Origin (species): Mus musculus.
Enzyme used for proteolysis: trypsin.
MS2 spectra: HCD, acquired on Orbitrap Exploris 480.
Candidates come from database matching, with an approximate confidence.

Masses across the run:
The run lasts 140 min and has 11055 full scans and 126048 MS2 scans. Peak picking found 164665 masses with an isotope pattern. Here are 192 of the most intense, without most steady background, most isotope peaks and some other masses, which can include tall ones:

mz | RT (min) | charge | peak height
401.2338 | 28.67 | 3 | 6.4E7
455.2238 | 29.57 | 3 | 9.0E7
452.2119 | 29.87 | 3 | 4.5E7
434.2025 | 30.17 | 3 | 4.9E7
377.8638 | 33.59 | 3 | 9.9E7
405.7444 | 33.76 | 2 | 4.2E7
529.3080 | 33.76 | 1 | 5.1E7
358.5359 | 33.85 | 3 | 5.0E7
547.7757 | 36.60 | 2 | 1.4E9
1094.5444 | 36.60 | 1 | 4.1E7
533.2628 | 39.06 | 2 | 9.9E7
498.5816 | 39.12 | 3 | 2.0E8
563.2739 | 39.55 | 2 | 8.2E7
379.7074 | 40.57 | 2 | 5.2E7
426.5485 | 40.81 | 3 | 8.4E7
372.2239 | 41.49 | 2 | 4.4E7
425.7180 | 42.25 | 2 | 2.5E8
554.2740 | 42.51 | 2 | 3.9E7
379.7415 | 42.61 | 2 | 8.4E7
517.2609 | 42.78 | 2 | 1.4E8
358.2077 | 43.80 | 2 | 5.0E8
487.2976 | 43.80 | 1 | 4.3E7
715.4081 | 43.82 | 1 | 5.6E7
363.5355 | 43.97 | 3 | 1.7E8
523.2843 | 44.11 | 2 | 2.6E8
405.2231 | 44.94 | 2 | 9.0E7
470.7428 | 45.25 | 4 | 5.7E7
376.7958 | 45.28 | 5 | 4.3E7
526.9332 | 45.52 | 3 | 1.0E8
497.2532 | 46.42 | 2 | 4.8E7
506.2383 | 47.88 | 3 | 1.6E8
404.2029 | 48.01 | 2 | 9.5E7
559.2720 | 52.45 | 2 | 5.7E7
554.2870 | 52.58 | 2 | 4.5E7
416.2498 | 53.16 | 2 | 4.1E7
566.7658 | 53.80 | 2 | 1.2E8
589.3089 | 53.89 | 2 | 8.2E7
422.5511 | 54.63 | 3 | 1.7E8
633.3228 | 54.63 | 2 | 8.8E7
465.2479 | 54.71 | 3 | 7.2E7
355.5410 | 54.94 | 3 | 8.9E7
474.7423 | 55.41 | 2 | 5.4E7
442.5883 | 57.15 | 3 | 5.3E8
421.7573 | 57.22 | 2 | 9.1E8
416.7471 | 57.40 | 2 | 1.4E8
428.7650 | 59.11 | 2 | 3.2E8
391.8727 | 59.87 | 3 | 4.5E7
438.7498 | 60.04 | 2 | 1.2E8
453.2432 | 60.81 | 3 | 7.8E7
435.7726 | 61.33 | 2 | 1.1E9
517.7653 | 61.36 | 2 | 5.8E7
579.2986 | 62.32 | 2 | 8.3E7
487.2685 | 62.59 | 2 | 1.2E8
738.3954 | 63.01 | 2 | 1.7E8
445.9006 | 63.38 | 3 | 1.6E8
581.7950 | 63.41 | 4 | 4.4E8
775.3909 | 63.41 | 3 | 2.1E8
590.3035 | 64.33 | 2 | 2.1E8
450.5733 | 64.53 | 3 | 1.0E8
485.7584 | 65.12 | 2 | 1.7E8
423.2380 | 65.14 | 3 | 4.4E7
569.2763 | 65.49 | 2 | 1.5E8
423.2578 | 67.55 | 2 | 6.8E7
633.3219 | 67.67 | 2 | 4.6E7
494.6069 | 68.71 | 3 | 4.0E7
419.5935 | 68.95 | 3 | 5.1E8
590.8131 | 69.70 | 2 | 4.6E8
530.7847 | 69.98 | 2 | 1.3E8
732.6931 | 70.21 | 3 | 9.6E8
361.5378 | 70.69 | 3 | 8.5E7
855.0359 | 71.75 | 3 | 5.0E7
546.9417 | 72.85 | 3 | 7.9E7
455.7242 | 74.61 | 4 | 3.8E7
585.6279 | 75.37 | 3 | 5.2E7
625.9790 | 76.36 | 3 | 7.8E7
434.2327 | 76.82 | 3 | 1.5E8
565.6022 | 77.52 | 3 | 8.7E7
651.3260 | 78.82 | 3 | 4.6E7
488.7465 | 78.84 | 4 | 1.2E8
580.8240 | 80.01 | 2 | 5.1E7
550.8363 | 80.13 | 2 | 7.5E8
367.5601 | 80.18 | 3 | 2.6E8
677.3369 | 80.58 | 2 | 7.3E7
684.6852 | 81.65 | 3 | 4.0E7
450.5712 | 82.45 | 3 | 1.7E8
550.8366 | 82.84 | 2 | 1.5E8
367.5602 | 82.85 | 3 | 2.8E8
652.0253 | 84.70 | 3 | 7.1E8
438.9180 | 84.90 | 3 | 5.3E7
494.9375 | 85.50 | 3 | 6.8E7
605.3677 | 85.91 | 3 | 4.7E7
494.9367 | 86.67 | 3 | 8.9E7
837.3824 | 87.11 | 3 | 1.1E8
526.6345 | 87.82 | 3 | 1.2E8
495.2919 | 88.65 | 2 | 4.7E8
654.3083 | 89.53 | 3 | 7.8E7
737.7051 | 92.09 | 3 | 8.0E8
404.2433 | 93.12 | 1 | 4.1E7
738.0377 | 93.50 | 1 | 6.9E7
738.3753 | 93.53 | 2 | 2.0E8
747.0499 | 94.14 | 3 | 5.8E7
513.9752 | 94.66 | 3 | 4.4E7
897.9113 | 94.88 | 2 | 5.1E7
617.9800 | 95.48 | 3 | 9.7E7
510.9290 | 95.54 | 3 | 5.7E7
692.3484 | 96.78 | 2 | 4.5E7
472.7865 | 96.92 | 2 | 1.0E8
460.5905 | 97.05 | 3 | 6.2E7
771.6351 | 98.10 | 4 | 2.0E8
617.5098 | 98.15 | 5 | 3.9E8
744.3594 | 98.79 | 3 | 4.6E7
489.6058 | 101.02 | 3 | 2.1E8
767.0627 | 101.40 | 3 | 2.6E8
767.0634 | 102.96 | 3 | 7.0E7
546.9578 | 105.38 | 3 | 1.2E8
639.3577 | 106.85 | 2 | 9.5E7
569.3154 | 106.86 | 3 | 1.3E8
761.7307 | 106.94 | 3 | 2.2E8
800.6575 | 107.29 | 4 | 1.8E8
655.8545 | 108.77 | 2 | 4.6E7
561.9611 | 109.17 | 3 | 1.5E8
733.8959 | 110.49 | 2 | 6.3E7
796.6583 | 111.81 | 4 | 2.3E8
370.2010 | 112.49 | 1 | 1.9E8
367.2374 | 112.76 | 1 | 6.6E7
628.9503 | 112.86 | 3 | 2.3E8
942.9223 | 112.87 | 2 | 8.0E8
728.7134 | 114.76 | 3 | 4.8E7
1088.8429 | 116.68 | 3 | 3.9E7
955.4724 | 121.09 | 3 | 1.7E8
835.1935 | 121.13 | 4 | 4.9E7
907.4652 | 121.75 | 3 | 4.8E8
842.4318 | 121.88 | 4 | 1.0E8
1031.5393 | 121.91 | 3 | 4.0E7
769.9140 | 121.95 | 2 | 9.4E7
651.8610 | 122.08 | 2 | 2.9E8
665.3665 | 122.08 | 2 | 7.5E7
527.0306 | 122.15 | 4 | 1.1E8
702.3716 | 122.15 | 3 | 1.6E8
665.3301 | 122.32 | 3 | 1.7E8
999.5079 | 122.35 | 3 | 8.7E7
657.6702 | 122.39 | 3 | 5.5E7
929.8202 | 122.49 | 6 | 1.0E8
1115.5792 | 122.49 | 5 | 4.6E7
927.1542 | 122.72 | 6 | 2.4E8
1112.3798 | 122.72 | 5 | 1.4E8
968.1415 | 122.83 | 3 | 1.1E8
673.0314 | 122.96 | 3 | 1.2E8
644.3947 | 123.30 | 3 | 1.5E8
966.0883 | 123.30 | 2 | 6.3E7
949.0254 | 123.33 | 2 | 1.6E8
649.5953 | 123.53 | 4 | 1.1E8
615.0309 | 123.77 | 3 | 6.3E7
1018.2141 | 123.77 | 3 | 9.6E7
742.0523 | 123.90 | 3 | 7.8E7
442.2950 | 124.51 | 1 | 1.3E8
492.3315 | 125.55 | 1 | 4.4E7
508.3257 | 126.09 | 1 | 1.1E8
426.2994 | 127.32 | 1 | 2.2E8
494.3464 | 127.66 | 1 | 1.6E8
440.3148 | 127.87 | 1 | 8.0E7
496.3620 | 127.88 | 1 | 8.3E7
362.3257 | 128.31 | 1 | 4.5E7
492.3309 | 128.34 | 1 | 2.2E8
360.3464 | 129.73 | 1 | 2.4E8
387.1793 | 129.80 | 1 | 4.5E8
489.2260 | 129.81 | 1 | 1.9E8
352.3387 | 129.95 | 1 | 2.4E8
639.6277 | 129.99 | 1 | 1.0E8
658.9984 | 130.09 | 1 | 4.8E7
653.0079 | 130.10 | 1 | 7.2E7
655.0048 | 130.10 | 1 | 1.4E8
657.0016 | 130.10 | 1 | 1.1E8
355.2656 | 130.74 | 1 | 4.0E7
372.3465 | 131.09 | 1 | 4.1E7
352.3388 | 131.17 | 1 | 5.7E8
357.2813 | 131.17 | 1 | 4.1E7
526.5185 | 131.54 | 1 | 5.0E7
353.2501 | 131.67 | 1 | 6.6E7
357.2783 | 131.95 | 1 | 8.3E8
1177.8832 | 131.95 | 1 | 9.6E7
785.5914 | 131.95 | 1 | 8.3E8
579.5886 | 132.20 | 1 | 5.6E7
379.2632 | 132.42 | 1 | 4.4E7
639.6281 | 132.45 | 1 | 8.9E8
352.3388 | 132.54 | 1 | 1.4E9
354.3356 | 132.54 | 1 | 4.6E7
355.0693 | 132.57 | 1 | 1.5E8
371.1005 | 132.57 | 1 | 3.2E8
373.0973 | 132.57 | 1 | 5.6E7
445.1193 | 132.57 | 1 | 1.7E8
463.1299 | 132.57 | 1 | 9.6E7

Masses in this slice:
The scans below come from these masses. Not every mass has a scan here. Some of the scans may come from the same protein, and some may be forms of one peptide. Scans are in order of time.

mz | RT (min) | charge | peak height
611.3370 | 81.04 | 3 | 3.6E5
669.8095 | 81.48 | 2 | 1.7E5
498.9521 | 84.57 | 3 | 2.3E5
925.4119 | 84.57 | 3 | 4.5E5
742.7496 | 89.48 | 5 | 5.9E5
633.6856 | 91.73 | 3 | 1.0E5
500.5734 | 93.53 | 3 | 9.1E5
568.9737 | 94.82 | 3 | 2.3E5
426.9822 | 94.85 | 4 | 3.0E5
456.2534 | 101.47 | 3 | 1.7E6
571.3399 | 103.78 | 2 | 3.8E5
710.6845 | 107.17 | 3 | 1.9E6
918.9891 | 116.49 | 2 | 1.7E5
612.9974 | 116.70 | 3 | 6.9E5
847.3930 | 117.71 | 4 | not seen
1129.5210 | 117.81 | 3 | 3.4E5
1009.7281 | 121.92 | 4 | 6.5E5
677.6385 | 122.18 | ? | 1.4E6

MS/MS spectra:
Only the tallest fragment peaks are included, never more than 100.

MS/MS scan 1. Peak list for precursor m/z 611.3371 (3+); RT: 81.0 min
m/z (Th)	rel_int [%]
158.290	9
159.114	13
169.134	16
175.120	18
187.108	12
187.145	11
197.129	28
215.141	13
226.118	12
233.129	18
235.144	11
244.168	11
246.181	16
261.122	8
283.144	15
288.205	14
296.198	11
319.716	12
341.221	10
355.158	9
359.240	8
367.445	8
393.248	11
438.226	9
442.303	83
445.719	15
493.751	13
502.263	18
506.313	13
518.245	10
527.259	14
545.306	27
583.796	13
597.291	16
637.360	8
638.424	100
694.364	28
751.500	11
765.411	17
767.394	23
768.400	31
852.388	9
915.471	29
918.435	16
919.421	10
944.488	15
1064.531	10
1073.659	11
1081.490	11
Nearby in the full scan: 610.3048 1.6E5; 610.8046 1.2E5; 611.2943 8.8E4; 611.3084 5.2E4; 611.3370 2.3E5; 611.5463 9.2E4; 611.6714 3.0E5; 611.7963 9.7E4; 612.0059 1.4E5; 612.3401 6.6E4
Ion assignments:
| m/z | ion |
|---|---|
| 246.181 | y2 +VK |
| 442.303 | y4 +PV |
| 638.424 | y6 +PV |
| 319.716 | y6++ |
| 751.500 | y7 +I |
| 261.122 | b2 +YP |
| 918.435 | b8 |
| 1081.490 | b9 +Y |
| 233.129 | a2 |
| 296.198 | internal VPV |
| 393.248 | internal PVPV |
Match: YPQENKGTYIPVPVVK [high, 90%]

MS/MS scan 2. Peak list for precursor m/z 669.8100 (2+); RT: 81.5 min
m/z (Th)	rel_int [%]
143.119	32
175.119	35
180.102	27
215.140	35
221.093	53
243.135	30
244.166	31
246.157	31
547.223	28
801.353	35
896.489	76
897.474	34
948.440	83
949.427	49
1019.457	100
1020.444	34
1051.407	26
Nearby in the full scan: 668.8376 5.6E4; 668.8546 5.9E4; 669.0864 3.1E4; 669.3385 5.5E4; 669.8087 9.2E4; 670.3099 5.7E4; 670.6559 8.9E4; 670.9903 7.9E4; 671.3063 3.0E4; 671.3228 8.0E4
Ion assignments:
| m/z | ion |
|---|---|
| 175.119 | y1 +R |
| 246.157 | y2 +A |
| 801.353 | y6 |
| 1019.457 | y8 +AF |
| 221.093 | b2 +YG |
Match: YGVAFYNYDAR [very high, 99%]

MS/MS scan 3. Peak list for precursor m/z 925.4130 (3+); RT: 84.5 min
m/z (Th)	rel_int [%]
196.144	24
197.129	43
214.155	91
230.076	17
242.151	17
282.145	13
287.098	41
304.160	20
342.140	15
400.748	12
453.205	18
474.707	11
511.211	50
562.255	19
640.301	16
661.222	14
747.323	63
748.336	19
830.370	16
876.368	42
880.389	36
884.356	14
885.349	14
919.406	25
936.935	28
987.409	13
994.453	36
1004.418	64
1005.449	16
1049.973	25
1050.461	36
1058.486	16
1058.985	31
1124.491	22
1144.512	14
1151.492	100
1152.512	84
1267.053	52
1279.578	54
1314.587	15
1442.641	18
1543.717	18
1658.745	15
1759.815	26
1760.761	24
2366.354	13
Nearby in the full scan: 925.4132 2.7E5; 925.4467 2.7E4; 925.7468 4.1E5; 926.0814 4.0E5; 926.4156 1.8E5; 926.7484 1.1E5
Ion assignments:
| m/z | ion |
|---|---|
| 304.160 | y2 +ER |
| 562.255 | y4 +EE |
| 747.323 | y6 +GQ |
| 876.368 | y7 +E |
| 1004.418 | y8 +Q |
| 1151.492 | y9 +F |
| 1279.578 | y10 +K |
| 640.301 | y10++ |
| 1442.641 | y11 +Y |
| 1543.717 | y12 +T |
| 1658.745 | y13 +D |
| 880.389 | y14++ +T |
| 936.935 | y15++ +I |
| 994.453 | y16++ +D |
| 1058.486 | y17++ +Q |
| 1152.512 | y19++ +GM |
| 1267.053 | y22++ +GGD |
| 242.151 | b2 +QI |
| 987.409 | y8-NH3 |
| 1049.973 | y17-NH3++ |
| 282.145 | b3-NH3 |
| 453.205 | b5-H2O |
| 511.211 | b6-NH3 |
| 884.356 | b9-H2O |
| 885.349 | b9-NH3 |
| 1314.587 | b13-H2O |
| 1005.449 | b18-H2O++ |
| 214.155 | a2 |
| 919.406 | precursor-H2O+++ |
| 230.076 | internal GGD |
| 287.098 | internal GGDG |
| 1058.985 | y17++ iso1 |
Match: QIGGDGMQDITDTYKFQEGQEEER [very high, 99%]

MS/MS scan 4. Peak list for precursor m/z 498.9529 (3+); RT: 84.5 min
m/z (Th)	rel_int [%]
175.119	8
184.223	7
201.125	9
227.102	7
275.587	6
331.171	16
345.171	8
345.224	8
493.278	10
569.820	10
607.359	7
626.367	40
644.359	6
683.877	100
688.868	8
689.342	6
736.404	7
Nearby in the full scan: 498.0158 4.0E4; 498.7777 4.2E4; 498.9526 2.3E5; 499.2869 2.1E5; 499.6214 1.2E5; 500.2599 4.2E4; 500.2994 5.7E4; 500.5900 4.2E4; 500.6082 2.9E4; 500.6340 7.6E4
Ion assignments:
| m/z | ion |
|---|---|
| 175.119 | y1 +R |
| 345.224 | y3 +IG |
| 607.359 | y5 +YV |
| 736.404 | y6 +E |
| 569.820 | y9++ +FRV |
| 626.367 | y10++ +L |
| 683.877 | y11++ +D |
| 227.102 | b2-NH3 |
| 493.278 | precursor-NH3+++ |
Match: KDLFRVEYVIGR [very high, 99%]

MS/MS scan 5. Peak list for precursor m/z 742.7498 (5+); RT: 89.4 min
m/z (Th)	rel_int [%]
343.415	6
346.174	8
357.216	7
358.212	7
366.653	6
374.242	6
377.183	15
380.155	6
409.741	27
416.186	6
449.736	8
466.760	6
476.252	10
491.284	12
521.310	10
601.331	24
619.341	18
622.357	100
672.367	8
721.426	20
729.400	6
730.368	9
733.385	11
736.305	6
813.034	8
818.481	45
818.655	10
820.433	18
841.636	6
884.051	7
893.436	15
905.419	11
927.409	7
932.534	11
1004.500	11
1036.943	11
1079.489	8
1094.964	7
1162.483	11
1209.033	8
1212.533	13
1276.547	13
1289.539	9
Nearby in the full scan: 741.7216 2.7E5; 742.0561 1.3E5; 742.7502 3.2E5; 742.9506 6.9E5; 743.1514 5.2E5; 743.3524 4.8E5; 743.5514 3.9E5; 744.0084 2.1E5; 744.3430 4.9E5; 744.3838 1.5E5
Ion assignments: no ion series assigned
Match: unidentified

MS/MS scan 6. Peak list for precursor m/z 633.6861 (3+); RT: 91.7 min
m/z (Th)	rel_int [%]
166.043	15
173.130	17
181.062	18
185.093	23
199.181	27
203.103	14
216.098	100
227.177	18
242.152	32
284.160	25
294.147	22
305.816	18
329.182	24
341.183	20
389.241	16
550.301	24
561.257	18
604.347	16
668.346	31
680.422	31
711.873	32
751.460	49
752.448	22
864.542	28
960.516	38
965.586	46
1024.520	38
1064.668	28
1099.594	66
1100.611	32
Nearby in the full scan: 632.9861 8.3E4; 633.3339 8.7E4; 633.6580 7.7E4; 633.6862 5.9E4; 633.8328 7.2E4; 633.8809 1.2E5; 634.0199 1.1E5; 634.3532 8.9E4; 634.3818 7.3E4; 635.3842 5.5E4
Ion assignments:
| m/z | ion |
|---|---|
| 389.241 | y3 +ELK |
| 1099.594 | y9 |
| 550.301 | y9++ |
| 216.098 | b2 +SQ |
| 329.182 | b3 +I |
Match: SQILSGTLPQDELKELK [high, 90%]

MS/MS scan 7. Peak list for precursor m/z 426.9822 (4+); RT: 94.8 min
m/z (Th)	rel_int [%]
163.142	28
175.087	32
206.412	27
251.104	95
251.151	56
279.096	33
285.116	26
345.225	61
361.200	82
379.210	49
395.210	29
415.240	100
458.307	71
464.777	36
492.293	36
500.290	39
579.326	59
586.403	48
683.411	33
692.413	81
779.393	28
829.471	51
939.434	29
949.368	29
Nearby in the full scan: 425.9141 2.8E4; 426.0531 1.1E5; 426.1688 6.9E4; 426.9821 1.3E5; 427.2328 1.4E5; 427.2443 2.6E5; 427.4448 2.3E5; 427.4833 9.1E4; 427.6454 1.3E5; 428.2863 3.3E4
Ion assignments:
| m/z | ion |
|---|---|
| 579.326 | y4 |
| 692.413 | y5 +L |
| 829.471 | y6 +H |
| 415.240 | y6++ |
| 464.777 | y7++ +V |
| 500.290 | y8++ +A |
| 279.096 | b2 +DY |
| 251.104 | a2 |
Match: DYLNVTAVHLFKER [high, 90%]
Probable second peptide in the scan: HLQLAIRNDEELNKLLGR (5+, m/z 427.25): b2 251.151, y3 345.225, b3 379.210, y4 458.307, b4 492.293, y5 586.403

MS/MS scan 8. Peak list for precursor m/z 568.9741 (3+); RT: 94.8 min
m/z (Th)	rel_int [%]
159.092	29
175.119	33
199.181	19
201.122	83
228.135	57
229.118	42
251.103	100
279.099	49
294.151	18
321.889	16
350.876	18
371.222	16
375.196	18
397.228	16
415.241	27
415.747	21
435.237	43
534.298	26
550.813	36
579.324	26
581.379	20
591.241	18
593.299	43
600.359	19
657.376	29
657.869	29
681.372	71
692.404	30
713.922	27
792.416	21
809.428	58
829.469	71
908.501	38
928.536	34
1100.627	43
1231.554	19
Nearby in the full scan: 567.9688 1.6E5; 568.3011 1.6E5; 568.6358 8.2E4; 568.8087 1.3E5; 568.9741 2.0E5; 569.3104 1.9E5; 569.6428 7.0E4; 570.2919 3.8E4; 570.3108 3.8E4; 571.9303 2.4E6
Same neutral mass as scan 7, at another charge and at about the same time. The peaks in common include scan 7's b2, y4, y5, y6 and y6++.
Ion assignments:
| m/z | ion |
|---|---|
| 175.119 | y1 +R |
| 579.324 | y4 +FKE |
| 692.404 | y5 +L |
| 829.469 | y6 +H |
| 415.241 | y6++ |
| 928.536 | y7 +V |
| 1100.627 | y9 +TA |
| 550.813 | y9++ |
| 600.359 | y10++ +V |
| 657.376 | y11++ +N |
| 713.922 | y12++ +L |
| 279.099 | b2 +DY |
| 251.103 | a2 |
| 201.122 | internal VT |
| 228.135 | internal LN |
Match: DYLNVTAVHLFKER [very high, 99%]

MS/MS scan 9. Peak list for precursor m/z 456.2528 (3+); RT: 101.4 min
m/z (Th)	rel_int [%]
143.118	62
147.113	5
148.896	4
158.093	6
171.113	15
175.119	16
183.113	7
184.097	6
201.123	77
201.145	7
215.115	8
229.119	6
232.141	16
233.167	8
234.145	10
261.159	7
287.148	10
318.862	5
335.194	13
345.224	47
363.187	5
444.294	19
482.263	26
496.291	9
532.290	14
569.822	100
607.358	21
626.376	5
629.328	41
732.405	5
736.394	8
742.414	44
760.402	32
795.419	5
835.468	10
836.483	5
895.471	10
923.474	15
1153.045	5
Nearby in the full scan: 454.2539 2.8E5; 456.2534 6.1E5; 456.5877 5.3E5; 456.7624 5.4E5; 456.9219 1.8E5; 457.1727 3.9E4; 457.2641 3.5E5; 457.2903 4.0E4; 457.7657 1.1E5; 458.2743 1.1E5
Compared with scan 4, this peptide measures about 128.10 Da lighter. Recurring here: scan 4's y1, y3, y5, y6, y9++ and y10++.
Ion assignments:
| m/z | ion |
|---|---|
| 175.119 | y1 +R |
| 232.141 | y2 +G |
| 345.224 | y3 +I |
| 444.294 | y4 +V |
| 607.358 | y5 +Y |
| 736.394 | y6 +E |
| 835.468 | y7 +V |
| 496.291 | y8++ +R |
| 569.822 | y9++ +F |
| 626.376 | y10++ +L |
| 229.119 | b2 +DL |
| 532.290 | b4 +FR |
| 760.402 | b6 +VE |
| 923.474 | b7 +Y |
| 158.093 | y1-NH3 |
| 215.115 | y2-NH3 |
| 201.123 | a2 |
| 732.405 | a6 |
| 895.471 | a7 |
| 233.167 | internal LF-CO |
| 261.159 | internal LF |
Match: DLFRVEYVIGR [very high, 99%]
Probable second peptide in the scan: GLLFFTSK (2+, m/z 456.76): y1 147.113, b2 171.113, y2 234.145, y3 335.194, y4 482.263, y5 629.328, y6 742.414

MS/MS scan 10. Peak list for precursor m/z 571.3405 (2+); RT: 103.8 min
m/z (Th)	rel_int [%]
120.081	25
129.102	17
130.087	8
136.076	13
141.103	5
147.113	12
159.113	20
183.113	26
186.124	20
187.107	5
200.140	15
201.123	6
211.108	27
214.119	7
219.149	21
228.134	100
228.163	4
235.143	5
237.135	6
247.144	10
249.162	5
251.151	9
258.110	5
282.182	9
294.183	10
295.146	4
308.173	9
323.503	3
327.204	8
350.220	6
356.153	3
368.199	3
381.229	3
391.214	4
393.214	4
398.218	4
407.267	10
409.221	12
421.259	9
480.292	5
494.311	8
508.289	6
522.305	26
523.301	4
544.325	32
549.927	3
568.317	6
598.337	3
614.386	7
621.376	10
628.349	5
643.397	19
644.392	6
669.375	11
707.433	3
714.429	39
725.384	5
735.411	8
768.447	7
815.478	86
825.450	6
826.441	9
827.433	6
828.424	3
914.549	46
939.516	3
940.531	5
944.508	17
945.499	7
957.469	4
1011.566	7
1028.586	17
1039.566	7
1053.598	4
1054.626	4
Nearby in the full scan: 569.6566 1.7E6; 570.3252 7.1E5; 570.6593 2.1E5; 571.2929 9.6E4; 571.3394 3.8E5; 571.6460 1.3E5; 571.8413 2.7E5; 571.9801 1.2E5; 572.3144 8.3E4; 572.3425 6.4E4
Ion assignments:
| m/z | ion |
|---|---|
| 147.113 | y1 +K |
| 294.183 | y2 +F |
| 407.267 | y3 +L |
| 544.325 | y4 +H |
| 643.397 | y5 +V |
| 714.429 | y6 +A |
| 815.478 | y7 +T |
| 914.549 | y8 +V |
| 1028.586 | y9 +N |
| 228.134 | b2 +LN |
| 327.204 | b3 +V |
| 735.411 | b7 |
| 129.102 | y1-H2O |
| 130.087 | y1-NH3 |
| 1011.566 | y9-NH3 |
| 211.108 | b2-NH3 |
| 200.140 | a2 |
| 183.113 | internal VT-H2O |
| 186.124 | internal NV-CO |
| 201.123 | internal VT |
| 214.119 | internal NV |
| 237.135 | internal VH |
| 251.151 | internal HL |
| 308.173 | internal AVH |
| 350.220 | internal VHL |
| 398.218 | internal HLF |
| 409.221 | internal TAVH |
| 421.259 | internal AVHL |
| 120.081 | imm(F) |
Match: LNVTAVHLFK [very high, 99%]

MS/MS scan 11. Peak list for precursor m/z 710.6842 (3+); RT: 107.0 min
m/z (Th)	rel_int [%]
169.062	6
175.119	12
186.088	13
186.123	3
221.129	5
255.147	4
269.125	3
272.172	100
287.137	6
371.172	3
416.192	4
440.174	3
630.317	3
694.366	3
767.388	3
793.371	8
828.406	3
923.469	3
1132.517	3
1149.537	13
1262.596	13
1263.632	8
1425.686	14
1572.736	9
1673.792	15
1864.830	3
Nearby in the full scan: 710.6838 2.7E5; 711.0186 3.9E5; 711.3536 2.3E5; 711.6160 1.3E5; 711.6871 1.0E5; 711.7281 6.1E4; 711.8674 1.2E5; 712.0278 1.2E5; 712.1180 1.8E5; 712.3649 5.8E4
Ion assignments:
| m/z | ion |
|---|---|
| 175.119 | y1 +R |
| 272.172 | y2 +P |
| 767.388 | y12++ |
| 186.088 | b2 +GQ |
| 287.137 | b3 +T |
| 255.147 | y2-NH3 |
| 169.062 | b2-NH3 |
| 269.125 | b3-H2O |
| 416.192 | b4-H2O |
Match: GQTFYIQIDFNRPYDPR [high, 90%]

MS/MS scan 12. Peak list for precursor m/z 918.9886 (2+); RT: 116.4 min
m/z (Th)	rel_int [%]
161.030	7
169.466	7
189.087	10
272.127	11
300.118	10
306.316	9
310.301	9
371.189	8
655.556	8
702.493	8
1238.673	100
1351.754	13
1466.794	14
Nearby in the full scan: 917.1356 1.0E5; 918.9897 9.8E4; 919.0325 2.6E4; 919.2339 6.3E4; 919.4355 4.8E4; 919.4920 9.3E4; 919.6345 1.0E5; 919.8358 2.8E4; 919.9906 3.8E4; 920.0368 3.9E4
Ion assignments:
| m/z | ion |
|---|---|
| 1238.673 | y11 |
| 1351.754 | y12 +L |
| 1466.794 | y13 +D |
| 272.127 | b3 +AAE |
| 371.189 | b4 +V |
Match: AAEVDLPTEELQGLVPR [high, 90%]

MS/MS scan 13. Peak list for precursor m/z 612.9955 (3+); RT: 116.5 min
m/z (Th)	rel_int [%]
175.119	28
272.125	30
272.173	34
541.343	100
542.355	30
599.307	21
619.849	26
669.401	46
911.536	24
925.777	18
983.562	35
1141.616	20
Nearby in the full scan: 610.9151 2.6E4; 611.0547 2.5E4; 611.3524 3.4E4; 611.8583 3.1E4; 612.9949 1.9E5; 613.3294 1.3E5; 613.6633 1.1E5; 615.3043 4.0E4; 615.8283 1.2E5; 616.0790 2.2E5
Ion assignments:
| m/z | ion |
|---|---|
| 175.119 | y1 +R |
| 272.173 | y2 +P |
| 541.343 | y5 +GLV |
| 669.401 | y6 +Q |
| 911.536 | y8 +EL |
| 1141.616 | y10 +TE |
| 619.849 | y11++ +P |
| 272.125 | b3 +AAE |
| 599.307 | b6 +VDL |
Match: AAEVDLPTEELQGLVPR [very high, 99%]

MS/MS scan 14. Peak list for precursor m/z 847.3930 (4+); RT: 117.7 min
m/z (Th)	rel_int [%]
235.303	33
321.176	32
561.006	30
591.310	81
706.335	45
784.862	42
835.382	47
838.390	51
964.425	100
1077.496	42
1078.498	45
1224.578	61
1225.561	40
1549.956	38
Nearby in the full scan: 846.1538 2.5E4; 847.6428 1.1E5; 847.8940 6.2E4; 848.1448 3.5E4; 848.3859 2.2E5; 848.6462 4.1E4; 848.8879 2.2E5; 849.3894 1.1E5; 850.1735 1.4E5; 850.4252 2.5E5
Ion assignments:
| m/z | ion |
|---|---|
| 321.176 | y3 +SSK |
| 706.335 | y7 |
| 835.382 | y8 +E |
| 964.425 | y9 +E |
| 1077.496 | y10 +L |
| 1224.578 | y11 +F |
| 591.310 | b5 |
| 838.390 | b15++ |
| 1078.498 | y10 iso1 |
Match: VITNYFSAHDNDANLQMDIFLEEDGNVSSK [high, 90%]

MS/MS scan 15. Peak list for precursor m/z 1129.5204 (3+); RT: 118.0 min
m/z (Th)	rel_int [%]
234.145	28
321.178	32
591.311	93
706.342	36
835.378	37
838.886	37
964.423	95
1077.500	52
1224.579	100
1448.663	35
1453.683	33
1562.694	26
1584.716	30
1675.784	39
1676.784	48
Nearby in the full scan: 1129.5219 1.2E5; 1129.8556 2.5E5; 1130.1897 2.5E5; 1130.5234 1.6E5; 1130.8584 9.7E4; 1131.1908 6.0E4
The same neutral mass as scan 14, at another charge and at about the same time. Shared peaks include that scan's b5, y3, y7, y8, y9, y10 and y11.
Ion assignments:
| m/z | ion |
|---|---|
| 234.145 | y2 +SK |
| 321.178 | y3 +S |
| 706.342 | y7 |
| 835.378 | y8 +E |
| 964.423 | y9 +E |
| 1077.500 | y10 +L |
| 1224.579 | y11 +F |
| 591.311 | b5 |
| 1448.663 | b13 |
| 1562.694 | b14 +N |
| 1675.784 | b15 +L |
| 1676.784 | b15 iso1 |
Match: VITNYFSAHDNDANLQMDIFLEEDGNVSSK [high, 90%]

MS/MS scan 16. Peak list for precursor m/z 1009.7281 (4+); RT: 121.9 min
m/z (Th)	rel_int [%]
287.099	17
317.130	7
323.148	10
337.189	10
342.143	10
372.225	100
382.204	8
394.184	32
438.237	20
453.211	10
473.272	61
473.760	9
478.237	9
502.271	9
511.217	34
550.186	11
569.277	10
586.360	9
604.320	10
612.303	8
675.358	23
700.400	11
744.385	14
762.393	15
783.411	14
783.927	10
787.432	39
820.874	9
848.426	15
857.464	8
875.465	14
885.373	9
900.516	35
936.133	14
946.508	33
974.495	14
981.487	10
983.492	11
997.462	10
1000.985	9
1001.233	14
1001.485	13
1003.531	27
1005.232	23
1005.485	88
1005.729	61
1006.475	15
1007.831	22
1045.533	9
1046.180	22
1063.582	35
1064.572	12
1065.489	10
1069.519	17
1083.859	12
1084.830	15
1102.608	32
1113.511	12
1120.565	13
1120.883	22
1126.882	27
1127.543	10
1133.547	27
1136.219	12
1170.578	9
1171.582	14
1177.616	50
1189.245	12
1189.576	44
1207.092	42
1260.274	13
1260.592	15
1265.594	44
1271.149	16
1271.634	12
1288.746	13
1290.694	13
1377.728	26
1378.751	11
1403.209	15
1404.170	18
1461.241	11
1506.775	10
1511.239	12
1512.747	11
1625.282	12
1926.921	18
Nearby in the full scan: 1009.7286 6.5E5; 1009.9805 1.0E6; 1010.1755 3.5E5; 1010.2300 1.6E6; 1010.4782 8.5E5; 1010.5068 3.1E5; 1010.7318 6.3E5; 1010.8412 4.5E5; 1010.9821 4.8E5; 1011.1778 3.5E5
Compared with scan 3, the neutral mass is about 1261.67 Da heavier. Shifted by that mass, divided by the ion's charge: scan 3's y10++ to 1271.149 (y22++ here), y14++ to 1511.239 (y26++ here), y16++ to 1625.282 (y28++ here).
Ion assignments:
| m/z | ion |
|---|---|
| 438.237 | y4 |
| 569.277 | y5 +M |
| 983.492 | y9 |
| 783.411 | y14++ |
| 1069.519 | y19++ |
| 1133.547 | y20++ +Q |
| 1207.092 | y21++ +F |
| 1271.149 | y22++ +K |
| 1403.209 | y24++ +TY |
| 1511.239 | y26++ +TD |
| 1007.831 | y26+++ |
| 1045.533 | y27+++ +I |
| 1625.282 | y28++ +D |
| 1083.859 | y28+++ |
| 1189.245 | y31+++ +GMQ |
| 1265.594 | y34+++ +GGD |
| 453.211 | b5-H2O |
| 511.217 | b6-NH3 |
| 1005.232 | precursor-H2O++++ |
| 1005.485 | precursor-NH3++++ |
| 287.099 | internal GGDG |
| 317.130 | internal GMQ |
| 1005.729 | precursor-NH3++++ iso1 |
| 1189.576 | y31+++ iso1 |
Match: QIGGDGMQDITDTYKFQEGQEEERLALETALMYGAK [high, 90%]

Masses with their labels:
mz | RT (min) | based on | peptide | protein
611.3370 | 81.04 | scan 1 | YPQENKGTYIPVPVVK | F13a1
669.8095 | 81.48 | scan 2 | YGVAFYNYDAR | Dock1
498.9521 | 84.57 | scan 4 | KDLFRVEYVIGR | F13a1
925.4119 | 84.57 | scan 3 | QIGGDGMQDITDTYKFQEGQEEER | F13a1
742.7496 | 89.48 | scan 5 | unassigned | -
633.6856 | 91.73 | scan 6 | SQILSGTLPQDELKELK | Dock1
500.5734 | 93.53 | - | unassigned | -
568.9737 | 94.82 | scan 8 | DYLNVTAVHLFKER | F13a1
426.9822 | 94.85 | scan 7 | DYLNVTAVHLFKER | F13a1
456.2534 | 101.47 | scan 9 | DLFRVEYVIGR | F13a1
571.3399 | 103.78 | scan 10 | LNVTAVHLFK | F13a1
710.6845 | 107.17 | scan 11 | GQTFYIQIDFNRPYDPR | F13a1
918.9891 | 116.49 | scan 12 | AAEVDLPTEELQGLVPR | F13a1
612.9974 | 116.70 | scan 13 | AAEVDLPTEELQGLVPR | F13a1
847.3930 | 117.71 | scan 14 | VITNYFSAHDNDANLQMDIFLEEDGNVSSK | F13a1
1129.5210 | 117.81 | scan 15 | VITNYFSAHDNDANLQMDIFLEEDGNVSSK | F13a1
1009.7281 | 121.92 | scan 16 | QIGGDGMQDITDTYKFQEGQEEERLALETALMYGAK | F13a1
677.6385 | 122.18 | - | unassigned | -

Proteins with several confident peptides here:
- Scans 1, 3, 4, 7, 8, 9, 10, 11, 12, 13, 14, 15 and 16: 10 peptides of Coagulation factor XIII A chain (F13a1, Q8BH61). These scans cover residues 22-38, 44-57, 80-124, 335-364 and 469-504 of its 732 residues.
- Scans 2 and 6: 2 peptides of Dedicator of cytokinesis protein 1 (Dock1, Q8BUR4). These scans cover residues 13-23 and 130-146 of its 1865 residues.